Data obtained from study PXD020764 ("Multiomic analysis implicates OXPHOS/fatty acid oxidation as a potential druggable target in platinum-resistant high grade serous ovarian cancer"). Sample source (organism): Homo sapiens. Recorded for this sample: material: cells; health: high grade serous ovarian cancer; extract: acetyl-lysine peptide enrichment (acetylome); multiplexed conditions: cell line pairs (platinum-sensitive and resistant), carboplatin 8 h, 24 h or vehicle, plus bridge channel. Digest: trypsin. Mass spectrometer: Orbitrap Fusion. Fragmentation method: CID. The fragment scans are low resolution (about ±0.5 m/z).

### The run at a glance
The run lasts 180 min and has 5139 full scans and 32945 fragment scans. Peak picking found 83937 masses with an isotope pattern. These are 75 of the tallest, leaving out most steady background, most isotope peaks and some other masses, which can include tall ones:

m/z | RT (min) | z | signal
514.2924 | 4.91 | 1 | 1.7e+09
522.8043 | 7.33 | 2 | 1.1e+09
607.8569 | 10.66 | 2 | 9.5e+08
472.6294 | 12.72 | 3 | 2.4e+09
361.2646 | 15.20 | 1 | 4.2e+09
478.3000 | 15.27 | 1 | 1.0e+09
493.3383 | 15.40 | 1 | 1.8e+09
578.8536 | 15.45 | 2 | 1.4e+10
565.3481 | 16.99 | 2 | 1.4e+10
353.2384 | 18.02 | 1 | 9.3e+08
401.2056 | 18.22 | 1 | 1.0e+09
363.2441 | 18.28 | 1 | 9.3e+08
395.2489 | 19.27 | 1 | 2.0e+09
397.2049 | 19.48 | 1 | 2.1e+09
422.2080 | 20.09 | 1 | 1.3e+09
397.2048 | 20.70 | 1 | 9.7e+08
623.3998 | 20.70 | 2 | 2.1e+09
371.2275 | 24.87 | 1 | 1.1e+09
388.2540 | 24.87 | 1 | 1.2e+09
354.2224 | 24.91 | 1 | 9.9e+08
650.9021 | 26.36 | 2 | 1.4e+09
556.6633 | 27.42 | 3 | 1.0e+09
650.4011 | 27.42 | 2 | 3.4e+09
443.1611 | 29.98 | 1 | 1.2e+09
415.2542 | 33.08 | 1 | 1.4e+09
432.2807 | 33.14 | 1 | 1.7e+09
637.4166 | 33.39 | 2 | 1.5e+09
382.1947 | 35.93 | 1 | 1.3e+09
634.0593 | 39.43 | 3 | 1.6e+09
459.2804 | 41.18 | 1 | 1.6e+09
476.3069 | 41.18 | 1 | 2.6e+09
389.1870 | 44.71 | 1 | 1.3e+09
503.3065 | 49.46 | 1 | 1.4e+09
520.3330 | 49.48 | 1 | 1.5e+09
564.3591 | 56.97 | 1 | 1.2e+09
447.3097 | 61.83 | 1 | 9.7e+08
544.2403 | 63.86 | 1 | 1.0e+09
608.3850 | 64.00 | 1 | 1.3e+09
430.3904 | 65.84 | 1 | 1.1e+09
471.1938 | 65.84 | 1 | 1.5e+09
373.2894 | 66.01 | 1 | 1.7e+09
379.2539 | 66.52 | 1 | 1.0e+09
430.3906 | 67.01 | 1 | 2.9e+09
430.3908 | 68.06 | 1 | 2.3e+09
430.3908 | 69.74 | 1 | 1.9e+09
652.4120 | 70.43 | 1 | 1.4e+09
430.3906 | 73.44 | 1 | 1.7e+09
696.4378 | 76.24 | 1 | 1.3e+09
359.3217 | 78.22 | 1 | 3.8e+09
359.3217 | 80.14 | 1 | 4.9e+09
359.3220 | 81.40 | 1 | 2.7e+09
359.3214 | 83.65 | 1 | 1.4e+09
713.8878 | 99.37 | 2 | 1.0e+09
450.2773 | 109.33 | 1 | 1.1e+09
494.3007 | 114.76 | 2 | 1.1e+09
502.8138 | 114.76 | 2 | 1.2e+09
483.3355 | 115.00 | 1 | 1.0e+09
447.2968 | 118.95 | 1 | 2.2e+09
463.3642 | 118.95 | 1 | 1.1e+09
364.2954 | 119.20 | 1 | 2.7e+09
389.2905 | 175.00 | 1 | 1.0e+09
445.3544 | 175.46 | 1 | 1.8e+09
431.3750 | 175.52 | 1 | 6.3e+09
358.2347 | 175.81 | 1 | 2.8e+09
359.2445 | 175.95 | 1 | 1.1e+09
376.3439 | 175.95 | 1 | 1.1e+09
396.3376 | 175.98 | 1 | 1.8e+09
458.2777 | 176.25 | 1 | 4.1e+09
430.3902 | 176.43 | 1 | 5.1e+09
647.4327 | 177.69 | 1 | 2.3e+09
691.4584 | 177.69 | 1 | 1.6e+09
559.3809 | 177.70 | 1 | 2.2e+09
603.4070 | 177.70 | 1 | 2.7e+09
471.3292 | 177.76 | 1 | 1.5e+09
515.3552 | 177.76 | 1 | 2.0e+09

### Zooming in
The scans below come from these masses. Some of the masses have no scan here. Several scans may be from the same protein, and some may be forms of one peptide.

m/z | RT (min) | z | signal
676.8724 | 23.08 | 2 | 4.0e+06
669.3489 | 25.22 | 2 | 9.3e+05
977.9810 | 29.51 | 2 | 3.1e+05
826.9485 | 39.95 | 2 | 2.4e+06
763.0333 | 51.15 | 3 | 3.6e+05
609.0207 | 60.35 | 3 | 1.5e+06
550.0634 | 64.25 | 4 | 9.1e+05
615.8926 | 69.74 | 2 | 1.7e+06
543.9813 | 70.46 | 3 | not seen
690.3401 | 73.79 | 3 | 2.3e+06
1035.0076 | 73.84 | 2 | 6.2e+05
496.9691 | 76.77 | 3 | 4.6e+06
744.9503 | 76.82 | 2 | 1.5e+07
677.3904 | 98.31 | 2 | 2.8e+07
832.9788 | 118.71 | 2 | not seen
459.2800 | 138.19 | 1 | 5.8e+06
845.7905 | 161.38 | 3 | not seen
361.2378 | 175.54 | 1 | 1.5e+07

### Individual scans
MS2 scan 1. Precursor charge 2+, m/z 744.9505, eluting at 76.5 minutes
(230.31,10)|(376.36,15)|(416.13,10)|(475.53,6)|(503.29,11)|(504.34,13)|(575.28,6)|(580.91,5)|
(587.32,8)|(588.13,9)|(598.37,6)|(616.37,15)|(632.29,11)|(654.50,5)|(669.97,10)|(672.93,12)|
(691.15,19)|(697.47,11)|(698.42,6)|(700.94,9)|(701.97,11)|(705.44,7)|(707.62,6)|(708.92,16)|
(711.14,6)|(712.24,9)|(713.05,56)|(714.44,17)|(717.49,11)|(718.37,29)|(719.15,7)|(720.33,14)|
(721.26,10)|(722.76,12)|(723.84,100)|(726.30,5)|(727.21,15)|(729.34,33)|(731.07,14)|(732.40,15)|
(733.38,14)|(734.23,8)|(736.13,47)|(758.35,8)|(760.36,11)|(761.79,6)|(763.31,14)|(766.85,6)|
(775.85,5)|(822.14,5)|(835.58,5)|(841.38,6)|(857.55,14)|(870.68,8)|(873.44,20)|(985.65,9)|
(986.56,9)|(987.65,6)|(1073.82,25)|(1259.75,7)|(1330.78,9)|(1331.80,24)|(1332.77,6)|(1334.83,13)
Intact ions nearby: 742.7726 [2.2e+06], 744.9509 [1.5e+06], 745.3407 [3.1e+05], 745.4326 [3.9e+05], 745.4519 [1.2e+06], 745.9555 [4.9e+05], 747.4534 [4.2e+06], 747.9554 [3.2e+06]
What each peak is: 736.13 parent-H2O++, 729.34 b4, 1073.82 y7, 873.44 y5, 376.36 y1, 616.37 b3, 857.55 b5, 504.34 y2, 503.29 b2, 632.29 y3, 760.36 y4, 416.13 b1, 986.56 y6, 985.65 b6, 598.37 b3-H2O, 987.65 y6 13C
Ranking:
  (tmt)-WSLLQQQK(tmt), 0.99

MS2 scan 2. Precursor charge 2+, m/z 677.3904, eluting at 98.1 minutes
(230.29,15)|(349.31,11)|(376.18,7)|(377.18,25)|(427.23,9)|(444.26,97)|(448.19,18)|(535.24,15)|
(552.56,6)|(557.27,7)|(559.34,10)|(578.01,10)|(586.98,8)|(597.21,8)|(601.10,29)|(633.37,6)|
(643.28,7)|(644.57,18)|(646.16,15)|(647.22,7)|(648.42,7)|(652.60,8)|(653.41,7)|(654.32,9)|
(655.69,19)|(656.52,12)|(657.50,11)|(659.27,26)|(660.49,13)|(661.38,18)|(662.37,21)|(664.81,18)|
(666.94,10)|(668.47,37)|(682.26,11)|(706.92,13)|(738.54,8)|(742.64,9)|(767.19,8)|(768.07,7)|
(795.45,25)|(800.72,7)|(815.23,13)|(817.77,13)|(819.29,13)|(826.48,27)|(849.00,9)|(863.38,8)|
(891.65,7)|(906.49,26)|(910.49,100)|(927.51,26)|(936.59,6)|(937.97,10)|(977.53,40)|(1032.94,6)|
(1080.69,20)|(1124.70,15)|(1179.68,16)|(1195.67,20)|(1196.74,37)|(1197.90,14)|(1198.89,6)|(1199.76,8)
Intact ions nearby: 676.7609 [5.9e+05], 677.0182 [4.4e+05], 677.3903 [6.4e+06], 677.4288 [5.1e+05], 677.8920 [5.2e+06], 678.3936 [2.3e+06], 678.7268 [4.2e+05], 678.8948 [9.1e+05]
What each peak is: 910.49 b6, 444.26 y3, 977.53 y8, 668.47 parent-H2O++, 906.49 y7, 795.45 b5, 377.18 b1, 1080.69 b7, 448.19 b2, 1179.68 b8, 535.24 b3, 682.26 b4, 349.31 a1, 559.34 y4, 427.23 y3-NH3, 654.32 a4 or y5-H2O
Ranking:
  (tmt)-FASFIDK(ac)VR, 0.99

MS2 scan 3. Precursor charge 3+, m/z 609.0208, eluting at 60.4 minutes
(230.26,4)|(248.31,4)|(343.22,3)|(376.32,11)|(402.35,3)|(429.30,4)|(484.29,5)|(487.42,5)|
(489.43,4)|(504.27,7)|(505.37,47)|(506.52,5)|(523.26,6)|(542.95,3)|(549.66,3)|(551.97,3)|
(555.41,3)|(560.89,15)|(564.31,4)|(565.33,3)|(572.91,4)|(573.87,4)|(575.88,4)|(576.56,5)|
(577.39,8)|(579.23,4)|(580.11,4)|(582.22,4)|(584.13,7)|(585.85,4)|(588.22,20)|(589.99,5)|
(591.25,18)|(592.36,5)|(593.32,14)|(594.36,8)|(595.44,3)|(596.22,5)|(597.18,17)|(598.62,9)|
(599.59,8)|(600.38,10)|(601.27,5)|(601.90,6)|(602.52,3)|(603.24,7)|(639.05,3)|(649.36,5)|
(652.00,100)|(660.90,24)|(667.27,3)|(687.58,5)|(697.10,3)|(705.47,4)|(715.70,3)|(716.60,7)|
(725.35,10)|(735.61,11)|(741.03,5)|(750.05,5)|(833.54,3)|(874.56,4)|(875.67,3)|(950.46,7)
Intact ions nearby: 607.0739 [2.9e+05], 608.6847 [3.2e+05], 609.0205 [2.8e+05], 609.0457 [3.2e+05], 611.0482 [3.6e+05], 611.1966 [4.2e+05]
What each peak is: 652.00 b10-H2O++, 505.37 y2, 660.90 b10++ or y9-H2O++, 560.89 b8++, 376.32 y1, 725.35 b11++, 950.46 b7, 506.52 y2 13C, 705.47 y4, 343.22 b1
Ranking:
  (tmt)-IGSNYSVK(ac)TVEK(tmt), 0.98

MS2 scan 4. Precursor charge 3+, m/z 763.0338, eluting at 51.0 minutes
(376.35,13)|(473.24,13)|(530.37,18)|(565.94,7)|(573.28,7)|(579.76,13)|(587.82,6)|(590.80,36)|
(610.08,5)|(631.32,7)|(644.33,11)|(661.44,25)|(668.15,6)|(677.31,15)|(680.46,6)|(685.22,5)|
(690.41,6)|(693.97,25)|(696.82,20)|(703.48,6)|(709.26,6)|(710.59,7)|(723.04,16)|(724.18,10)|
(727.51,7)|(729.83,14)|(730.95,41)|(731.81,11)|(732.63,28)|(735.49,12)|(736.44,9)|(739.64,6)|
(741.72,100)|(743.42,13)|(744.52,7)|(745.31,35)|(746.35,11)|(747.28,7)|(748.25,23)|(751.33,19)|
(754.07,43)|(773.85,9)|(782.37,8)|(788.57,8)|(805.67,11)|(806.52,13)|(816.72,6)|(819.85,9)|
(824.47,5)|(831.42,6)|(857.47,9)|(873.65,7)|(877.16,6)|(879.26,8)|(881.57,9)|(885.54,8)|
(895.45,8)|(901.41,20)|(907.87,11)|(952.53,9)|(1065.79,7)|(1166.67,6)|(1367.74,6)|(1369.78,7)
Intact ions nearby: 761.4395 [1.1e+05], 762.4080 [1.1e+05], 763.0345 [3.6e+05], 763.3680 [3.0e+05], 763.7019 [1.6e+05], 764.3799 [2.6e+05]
What each peak is: 732.63 b10++, 661.44 b8++, 693.97 y10++, 901.41 b5, 696.82 b9++, 530.37 y3, 677.31 y4, 579.76 b7++, 473.24 y2, 376.35 y1, 907.87 b13++, 805.67 b11++, 819.85 y12++, 895.45 y6, 879.26 b12++, 824.47 y5
Ranking:
  (tmt)-PYC(cam)NHPC(cam)YAAM(ox)FGPK(tmt), 0.99

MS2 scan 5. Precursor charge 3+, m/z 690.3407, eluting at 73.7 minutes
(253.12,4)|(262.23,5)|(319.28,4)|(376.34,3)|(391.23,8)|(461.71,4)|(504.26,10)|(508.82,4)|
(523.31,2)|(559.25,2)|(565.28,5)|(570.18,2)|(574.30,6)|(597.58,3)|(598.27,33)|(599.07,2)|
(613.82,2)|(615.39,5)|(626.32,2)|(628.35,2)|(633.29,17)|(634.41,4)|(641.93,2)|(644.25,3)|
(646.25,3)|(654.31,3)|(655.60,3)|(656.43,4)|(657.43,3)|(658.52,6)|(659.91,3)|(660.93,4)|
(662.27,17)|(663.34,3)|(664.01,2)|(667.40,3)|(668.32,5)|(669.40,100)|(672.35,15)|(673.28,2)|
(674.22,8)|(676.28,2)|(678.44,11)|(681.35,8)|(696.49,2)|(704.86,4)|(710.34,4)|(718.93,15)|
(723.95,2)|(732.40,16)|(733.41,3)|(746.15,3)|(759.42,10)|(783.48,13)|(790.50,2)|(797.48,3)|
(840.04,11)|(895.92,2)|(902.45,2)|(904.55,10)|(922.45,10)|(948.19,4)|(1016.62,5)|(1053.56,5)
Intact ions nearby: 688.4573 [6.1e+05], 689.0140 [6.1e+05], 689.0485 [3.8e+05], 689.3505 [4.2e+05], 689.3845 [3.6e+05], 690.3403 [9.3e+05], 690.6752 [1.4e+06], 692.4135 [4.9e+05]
What each peak is: 669.40 b9++, 633.29 y5, 732.40 y6, 718.93 b10++, 783.48 b11++, 840.04 b12++, 904.55 b13++ or b6-H2O, 504.26 y4, 759.42 b5, 922.45 b6, 391.23 y3, 574.30 y9++, 615.39 y5-H2O, 1016.62 y8, 1053.56 b7, 262.23 y2, 508.82 y8++, 634.41 y5 13C, 733.41 y6 13C, 902.45 y7, 559.25 b3
Ranking:
  (tmt)-DVDEAYMNK(ac)VELESR, 0.99

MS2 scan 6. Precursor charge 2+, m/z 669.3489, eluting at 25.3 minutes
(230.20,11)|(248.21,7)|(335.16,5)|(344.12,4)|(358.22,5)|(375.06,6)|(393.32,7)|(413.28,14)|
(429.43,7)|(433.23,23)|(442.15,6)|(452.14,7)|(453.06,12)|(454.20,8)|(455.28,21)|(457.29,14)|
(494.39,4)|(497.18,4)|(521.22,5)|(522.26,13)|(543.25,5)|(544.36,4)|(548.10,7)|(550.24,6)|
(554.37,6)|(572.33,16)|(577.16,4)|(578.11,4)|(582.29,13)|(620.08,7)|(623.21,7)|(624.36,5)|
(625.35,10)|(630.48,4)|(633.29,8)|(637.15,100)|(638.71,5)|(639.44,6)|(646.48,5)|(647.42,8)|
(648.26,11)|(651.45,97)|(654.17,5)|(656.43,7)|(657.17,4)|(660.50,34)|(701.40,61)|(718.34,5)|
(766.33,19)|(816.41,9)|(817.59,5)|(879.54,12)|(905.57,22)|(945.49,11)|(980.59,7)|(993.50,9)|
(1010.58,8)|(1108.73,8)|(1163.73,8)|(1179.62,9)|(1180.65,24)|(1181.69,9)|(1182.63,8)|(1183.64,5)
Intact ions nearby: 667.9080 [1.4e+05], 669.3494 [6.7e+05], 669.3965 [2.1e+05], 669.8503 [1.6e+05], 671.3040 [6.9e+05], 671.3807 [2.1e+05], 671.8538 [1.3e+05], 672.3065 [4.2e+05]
What each peak is: 637.15 b3, 701.40 y5, 660.50 parent-H2O++, 766.33 b4, 572.33 y4, 522.26 b2, 582.29 b7++, 879.54 b5, 945.49 y7, 816.41 y6, 993.50 b6, 393.32 b1, 442.15 y3-NH3, 554.37 y4-H2O, 817.59 y6 13C, 494.39 a2
Ranking:
  (tmt)-YEDEINK(ac)R, 0.99

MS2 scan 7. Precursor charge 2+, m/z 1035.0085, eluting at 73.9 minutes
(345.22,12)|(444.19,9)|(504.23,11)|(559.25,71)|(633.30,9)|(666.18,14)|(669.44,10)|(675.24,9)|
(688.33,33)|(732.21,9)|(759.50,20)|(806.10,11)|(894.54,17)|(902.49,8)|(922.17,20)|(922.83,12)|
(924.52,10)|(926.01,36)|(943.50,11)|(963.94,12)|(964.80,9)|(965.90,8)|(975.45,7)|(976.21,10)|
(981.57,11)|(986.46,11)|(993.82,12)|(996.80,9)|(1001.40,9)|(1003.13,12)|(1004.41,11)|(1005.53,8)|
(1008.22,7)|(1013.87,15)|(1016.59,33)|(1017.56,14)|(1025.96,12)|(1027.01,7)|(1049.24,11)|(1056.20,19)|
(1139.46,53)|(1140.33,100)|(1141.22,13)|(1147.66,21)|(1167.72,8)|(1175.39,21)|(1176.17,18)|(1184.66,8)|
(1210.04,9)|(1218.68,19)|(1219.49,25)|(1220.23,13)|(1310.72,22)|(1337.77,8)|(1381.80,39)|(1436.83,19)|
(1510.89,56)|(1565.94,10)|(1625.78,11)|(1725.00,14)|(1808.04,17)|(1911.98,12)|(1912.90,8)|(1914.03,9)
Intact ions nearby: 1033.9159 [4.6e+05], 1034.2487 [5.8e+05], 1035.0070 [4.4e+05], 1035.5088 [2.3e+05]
Same neutral mass as scan 5, at another charge and at about the same time. Recurring here: scan 5's b3, b5, b9++, y4, y5, y7 and y8.
What each peak is: 559.25 b3, 1510.89 y12, 1381.80 y11, 688.33 b4, 1016.59 y8, 1310.72 y10, 1147.66 y9, 759.50 b5, 1436.83 b10, 1808.04 b13, 894.54 a6, 1725.00 y14, 1017.56 y8 13C, 345.22 b1, 1025.96 parent-H2O++, 504.23 y4, 1625.78 y13, 1565.94 b11, 669.44 b9++, 633.30 y5, 444.19 b2, 1167.72 b8, 1337.77 b9, 902.49 y7
Ranking:
  (tmt)-DVDEAYMNK(ac)VELESR, 0.99

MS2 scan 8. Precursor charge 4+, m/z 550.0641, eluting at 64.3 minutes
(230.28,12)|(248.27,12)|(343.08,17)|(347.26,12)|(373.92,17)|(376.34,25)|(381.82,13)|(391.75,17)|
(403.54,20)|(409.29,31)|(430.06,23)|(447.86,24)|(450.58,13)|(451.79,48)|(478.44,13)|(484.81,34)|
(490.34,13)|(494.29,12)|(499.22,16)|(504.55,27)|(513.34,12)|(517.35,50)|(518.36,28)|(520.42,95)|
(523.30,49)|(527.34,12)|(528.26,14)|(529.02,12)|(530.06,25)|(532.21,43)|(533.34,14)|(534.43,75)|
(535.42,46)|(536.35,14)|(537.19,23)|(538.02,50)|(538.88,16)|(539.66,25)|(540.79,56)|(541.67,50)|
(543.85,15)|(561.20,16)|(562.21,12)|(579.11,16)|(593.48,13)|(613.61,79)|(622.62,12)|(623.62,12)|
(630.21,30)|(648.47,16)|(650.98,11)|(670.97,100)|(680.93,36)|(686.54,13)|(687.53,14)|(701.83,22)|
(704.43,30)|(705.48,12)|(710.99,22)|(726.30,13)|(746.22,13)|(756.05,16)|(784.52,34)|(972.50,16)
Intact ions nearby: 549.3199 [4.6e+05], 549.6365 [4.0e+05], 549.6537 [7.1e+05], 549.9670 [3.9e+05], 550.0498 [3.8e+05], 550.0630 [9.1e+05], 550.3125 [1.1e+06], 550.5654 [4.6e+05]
What each peak is: 670.97 y8++, 520.42 y6++, 613.61 y7++, 517.35 b3, 523.30 y10+++, 451.79 y5++, 784.52 y10++, 484.81 b10+++, 409.29 y7+++, 630.21 b4, 376.34 y1, 430.06 b2, 648.47 b9++, 561.20 y11+++, 756.05 y9++, 499.22 b3-H2O, 972.50 b7, 687.53 b5, 746.22 y4, 726.30 b10++
Ranking:
  (tmt)-VTSLGK(ac)DWHRPC(cam)LK(tmt), 0.99

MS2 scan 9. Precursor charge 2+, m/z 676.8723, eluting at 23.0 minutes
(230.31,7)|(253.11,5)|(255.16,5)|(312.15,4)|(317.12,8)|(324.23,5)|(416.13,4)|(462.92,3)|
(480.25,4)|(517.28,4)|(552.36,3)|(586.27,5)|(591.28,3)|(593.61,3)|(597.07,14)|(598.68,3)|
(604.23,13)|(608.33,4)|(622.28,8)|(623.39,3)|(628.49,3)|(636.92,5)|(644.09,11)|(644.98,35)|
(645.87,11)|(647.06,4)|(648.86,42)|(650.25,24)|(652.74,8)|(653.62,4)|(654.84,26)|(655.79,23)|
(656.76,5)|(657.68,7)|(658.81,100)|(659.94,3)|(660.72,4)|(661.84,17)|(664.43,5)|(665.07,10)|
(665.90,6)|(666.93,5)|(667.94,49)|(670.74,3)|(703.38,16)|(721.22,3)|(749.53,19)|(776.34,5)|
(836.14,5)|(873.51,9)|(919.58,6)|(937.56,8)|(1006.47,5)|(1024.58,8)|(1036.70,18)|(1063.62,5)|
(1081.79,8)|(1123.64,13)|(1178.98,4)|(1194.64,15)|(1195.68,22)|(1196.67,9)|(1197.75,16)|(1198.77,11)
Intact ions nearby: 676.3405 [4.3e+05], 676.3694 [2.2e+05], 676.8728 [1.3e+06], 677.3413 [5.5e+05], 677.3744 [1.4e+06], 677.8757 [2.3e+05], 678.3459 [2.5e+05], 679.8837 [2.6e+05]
What each peak is: 667.94 parent-H2O++, 650.25 b3, 749.53 b4, 1036.70 y9, 703.38 y7, 604.23 y6, 873.51 y8, 317.12 b1, 622.28 a3, 937.56 b6, 1024.58 b7, 919.58 b6-H2O, 255.16 y2-NH3, 586.27 y6-H2O, 1006.47 b7-H2O, 1063.62 b8-H2O, 312.15 y3-NH3, 480.25 b2, 416.13 y4, 517.28 y5
Ranking:
  (tmt)-SYK(ac)VSTSGPR, 0.99

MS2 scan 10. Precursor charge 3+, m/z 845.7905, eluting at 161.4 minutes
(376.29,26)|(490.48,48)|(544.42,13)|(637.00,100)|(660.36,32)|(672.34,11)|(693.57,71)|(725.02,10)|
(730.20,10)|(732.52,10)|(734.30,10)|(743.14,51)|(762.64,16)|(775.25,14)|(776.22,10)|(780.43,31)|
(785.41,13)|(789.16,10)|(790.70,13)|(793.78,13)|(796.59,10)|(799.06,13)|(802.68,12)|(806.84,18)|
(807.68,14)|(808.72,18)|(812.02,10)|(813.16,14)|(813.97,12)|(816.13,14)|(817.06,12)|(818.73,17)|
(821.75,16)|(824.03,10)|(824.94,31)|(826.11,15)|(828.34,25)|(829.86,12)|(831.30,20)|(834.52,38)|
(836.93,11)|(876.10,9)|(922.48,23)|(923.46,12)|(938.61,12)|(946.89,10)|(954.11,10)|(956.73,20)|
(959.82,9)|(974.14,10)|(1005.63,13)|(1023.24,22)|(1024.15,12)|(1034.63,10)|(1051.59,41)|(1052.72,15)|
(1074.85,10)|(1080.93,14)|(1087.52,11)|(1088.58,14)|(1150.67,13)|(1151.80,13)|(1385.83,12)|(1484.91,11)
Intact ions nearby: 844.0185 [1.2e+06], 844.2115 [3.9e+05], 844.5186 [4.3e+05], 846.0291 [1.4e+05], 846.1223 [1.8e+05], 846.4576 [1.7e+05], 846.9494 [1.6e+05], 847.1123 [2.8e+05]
What each peak is: 637.00 b10++, 693.57 b11++, 743.14 b12++, 490.48 y2, 1051.59 y6, 660.36 y3, 376.29 y1, 922.48 y5, 956.73 b7, 1052.72 y6 13C, 1080.93 b17++, 785.41 b5, 1150.67 y7, 790.70 y11++, 938.61 b15++ or b7-H2O, 1385.83 b11, 923.46 y5 13C, 1484.91 b12, 672.34 b4, 1087.52 b8, 1034.63 y6-NH3, 725.02 y10++, 876.10 y13++
Ranking:
  (tmt)-LEAELGNMQGLVEDFK(ac)NK(tmt), 0.99

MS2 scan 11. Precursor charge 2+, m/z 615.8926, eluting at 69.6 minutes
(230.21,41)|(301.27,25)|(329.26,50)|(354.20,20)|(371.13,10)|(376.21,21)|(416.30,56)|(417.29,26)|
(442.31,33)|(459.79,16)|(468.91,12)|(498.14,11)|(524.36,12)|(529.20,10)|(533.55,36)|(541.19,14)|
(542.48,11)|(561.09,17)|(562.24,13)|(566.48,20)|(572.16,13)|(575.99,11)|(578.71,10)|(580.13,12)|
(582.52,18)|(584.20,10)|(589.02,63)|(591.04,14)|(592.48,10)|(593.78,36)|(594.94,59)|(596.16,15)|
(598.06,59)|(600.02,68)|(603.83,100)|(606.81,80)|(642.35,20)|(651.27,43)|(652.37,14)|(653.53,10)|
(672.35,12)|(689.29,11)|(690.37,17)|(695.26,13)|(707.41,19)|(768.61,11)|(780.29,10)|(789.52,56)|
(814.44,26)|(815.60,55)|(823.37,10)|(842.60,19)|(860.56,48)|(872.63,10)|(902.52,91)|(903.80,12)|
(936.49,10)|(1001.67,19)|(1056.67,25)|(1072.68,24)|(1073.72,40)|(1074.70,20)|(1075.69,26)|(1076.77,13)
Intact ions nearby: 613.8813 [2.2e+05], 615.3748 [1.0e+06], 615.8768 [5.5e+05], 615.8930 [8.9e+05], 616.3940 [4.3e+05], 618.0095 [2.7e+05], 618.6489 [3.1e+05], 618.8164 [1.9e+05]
What each peak is: 902.52 y7, 606.81 parent-H2O++, 789.52 y6, 329.26 b1, 860.56 b5, 442.31 b2, 1056.67 b7, 301.27 a1, 642.35 y5, 354.20 y3-NH3, 842.60 b5-H2O, 690.37 b4, 672.35 b4-H2O, 524.36 y4-NH3, 371.13 y3
Ranking:
  (tmt)-VIFTK(ac)PVR, 0.99

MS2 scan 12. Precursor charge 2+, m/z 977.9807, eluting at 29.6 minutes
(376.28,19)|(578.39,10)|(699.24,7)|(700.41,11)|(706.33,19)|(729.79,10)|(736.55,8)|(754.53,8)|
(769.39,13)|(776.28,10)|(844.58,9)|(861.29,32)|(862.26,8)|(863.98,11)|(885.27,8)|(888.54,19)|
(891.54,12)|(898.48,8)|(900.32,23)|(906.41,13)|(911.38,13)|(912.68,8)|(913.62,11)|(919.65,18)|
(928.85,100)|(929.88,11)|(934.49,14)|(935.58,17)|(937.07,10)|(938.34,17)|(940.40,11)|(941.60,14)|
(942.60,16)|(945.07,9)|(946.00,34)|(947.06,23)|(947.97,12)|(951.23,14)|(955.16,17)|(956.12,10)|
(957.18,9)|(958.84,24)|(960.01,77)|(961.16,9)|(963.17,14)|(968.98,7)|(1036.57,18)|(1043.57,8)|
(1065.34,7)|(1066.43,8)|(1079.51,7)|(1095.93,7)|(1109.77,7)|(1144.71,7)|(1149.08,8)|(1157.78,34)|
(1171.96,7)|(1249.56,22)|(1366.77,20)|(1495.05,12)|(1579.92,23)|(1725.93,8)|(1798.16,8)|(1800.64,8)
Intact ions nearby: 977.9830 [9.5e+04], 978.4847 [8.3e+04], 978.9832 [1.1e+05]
What each peak is: 1579.92 b12, 1249.56 b8, 1366.77 y10, 706.33 y5, 376.28 y1, 1036.57 y7, 919.65 b6, 578.39 y3, 1079.51 b7, 968.98 parent-H2O++
Ranking:
  (tmt)-C(cam)AQGC(cam)IC(cam)K(ac)GASDK(tmt), 0.90

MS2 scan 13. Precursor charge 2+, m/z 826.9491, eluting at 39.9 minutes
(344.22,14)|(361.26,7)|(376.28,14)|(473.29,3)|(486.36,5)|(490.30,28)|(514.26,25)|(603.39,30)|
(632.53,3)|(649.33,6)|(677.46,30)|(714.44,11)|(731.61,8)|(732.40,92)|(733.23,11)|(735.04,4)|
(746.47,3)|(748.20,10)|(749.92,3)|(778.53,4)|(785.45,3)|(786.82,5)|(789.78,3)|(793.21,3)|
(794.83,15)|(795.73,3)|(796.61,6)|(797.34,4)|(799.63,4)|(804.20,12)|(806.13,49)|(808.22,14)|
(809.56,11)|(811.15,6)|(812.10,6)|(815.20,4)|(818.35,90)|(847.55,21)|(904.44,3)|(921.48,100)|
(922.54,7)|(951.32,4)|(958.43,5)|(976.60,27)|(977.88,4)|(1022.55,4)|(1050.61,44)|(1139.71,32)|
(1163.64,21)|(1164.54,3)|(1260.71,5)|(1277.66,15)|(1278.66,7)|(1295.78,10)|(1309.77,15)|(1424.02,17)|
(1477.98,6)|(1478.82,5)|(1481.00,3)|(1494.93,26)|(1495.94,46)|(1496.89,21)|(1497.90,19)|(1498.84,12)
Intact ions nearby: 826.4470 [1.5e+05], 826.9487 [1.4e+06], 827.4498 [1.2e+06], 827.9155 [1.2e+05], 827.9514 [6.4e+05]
What each peak is: 921.48 b5, 732.40 y4, 818.35 parent-H2O++, 1050.61 b6, 1139.71 y7, 677.46 b3, 603.39 y3, 490.30 y2, 976.60 y6, 514.26 b2, 847.55 y5, 1163.64 b7, 1277.66 b8, 1309.77 y8, 344.22 b1, 376.28 y1, 714.44 y4-H2O, 733.23 y4 13C, 922.54 b5 13C, 1278.66 b8 13C, 649.33 a3, 486.36 a2, 1260.71 b8-NH3, 1022.55 a6, 778.53 a4, 473.29 y2-NH3, 904.44 b5-NH3, 1164.54 b7 13C
Ranking:
  (tmt)-NK(ac)YEDEINK(tmt), 0.99

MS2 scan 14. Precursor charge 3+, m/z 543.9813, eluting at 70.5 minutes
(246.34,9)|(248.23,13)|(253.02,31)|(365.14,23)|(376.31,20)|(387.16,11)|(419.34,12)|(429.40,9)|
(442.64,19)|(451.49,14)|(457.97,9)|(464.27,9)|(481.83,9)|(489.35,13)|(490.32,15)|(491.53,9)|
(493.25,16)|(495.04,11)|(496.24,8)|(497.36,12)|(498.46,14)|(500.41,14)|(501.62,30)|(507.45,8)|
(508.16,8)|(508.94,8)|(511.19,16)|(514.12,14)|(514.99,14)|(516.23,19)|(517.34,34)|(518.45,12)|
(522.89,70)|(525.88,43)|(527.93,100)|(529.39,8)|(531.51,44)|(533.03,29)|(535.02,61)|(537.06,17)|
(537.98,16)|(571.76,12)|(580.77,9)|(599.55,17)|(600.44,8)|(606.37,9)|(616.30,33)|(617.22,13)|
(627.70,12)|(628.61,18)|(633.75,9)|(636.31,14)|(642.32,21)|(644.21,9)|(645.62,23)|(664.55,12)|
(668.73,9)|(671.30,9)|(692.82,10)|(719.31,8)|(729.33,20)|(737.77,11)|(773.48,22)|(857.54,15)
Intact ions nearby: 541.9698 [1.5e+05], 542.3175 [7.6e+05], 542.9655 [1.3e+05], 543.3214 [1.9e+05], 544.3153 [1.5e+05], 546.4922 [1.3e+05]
Compared with scan 1, this peptide measures about 141.04 Da heavier. Shared peaks include scan 1's b3 and b5. Moved by the same mass: that scan's y1 to 517.34 (y4 here), y3 to 773.48 (y6 here).
What each peak is: 517.34 y4, 616.30 b3, 773.48 y6, 642.32 b8++, 857.54 b5, 451.49 y7++, 617.22 b3 13C, 518.45 y4 13C, 387.16 y6++, 246.34 y2, 429.40 b5++, 508.16 y8++
Ranking:
  (tmt)-WSLLQQQK(ac)TAR, 0.99

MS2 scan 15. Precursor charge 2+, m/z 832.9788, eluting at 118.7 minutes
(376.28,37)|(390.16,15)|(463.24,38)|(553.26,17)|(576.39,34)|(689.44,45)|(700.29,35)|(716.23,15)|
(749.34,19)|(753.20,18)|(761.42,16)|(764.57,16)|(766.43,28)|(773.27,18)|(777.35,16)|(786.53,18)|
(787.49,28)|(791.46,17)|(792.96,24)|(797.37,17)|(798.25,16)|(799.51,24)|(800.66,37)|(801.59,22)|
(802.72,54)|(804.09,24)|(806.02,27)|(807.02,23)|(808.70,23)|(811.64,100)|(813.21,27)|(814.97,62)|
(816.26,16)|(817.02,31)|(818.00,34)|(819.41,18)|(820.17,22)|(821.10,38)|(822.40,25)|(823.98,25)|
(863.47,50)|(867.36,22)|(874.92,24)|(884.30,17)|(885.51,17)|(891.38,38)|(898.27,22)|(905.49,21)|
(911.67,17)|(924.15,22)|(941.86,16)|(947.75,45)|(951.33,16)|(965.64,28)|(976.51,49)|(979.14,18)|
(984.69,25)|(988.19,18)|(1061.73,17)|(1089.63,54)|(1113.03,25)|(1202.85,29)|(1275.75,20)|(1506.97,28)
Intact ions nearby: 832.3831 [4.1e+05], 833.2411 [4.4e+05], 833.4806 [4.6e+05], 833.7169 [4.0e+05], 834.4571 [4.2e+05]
What each peak is: 802.72 y5, 1089.63 b6, 863.47 b4, 976.51 b5, 689.44 y4, 463.24 y2, 376.28 y1, 700.29 b3, 576.39 y3, 1202.85 b7, 965.64 y6, 823.98 parent-H2O++, 1275.75 y8, 553.26 b2, 390.16 b1
Ranking:
  (tmt)-C(cam)YFYLLISK(tmt), 0.99

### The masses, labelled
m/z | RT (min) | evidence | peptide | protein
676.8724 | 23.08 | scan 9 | (tmt)-SYK(ac)VSTSGPR | KRT8 (or a close relative)
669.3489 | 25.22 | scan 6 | (tmt)-YEDEINK(ac)R | KRT8 (or a close relative)
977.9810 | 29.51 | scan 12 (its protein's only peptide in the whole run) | (tmt)-C(cam)AQGC(cam)IC(cam)K(ac)GASDK(tmt) | MT2A (rests on one peptide)
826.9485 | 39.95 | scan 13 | (tmt)-NK(ac)YEDEINK(tmt) | KRT8 (or a close relative)
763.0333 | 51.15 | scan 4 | (tmt)-PYC(cam)NHPC(cam)YAAM(ox)FGPK(tmt) | CRIP1
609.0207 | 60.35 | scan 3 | (tmt)-IGSNYSVK(ac)TVEK(tmt) | SQOR
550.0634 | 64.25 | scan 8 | (tmt)-VTSLGK(ac)DWHRPC(cam)LK(tmt) | CRIP1
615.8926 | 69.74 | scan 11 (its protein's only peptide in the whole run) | (tmt)-VIFTK(ac)PVR | TSSC4 (rests on one peptide)
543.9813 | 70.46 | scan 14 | (tmt)-WSLLQQQK(ac)TAR | KRT8 (or a close relative)
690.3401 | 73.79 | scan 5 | (tmt)-DVDEAYMNK(ac)VELESR | KRT8 (or a close relative)
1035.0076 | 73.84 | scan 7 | (tmt)-DVDEAYMNK(ac)VELESR | KRT8 (or a close relative)
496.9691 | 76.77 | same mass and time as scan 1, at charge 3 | (tmt)-WSLLQQQK(tmt) | KRT8 (or a close relative)
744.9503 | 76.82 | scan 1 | (tmt)-WSLLQQQK(tmt) | KRT8 (or a close relative)
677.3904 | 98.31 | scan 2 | (tmt)-FASFIDK(ac)VR | KRT8 (or a close relative)
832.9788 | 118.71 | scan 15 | (tmt)-C(cam)YFYLLISK(tmt) | BCCIP
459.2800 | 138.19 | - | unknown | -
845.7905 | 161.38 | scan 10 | (tmt)-LEAELGNMQGLVEDFK(ac)NK(tmt) | KRT8 (or a close relative)
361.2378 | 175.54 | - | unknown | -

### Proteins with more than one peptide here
- Scans 1, 2, 5, 6, 7, 9, 10, 13 and 14: 8 peptides of Keratin, type II cytoskeletal 8 (KRT8, P05787). These scans cover residues 9-18, 102-110, 123-133, 161-186 and 199-213 of its 483 residues. 3 of the peptides could also come from a close relative.
- Scans 4 and 8: 2 peptides of Cysteine-rich protein 1 (CRIP1, P50238). These scans cover residues 17-30 and 50-64 of its 77 residues.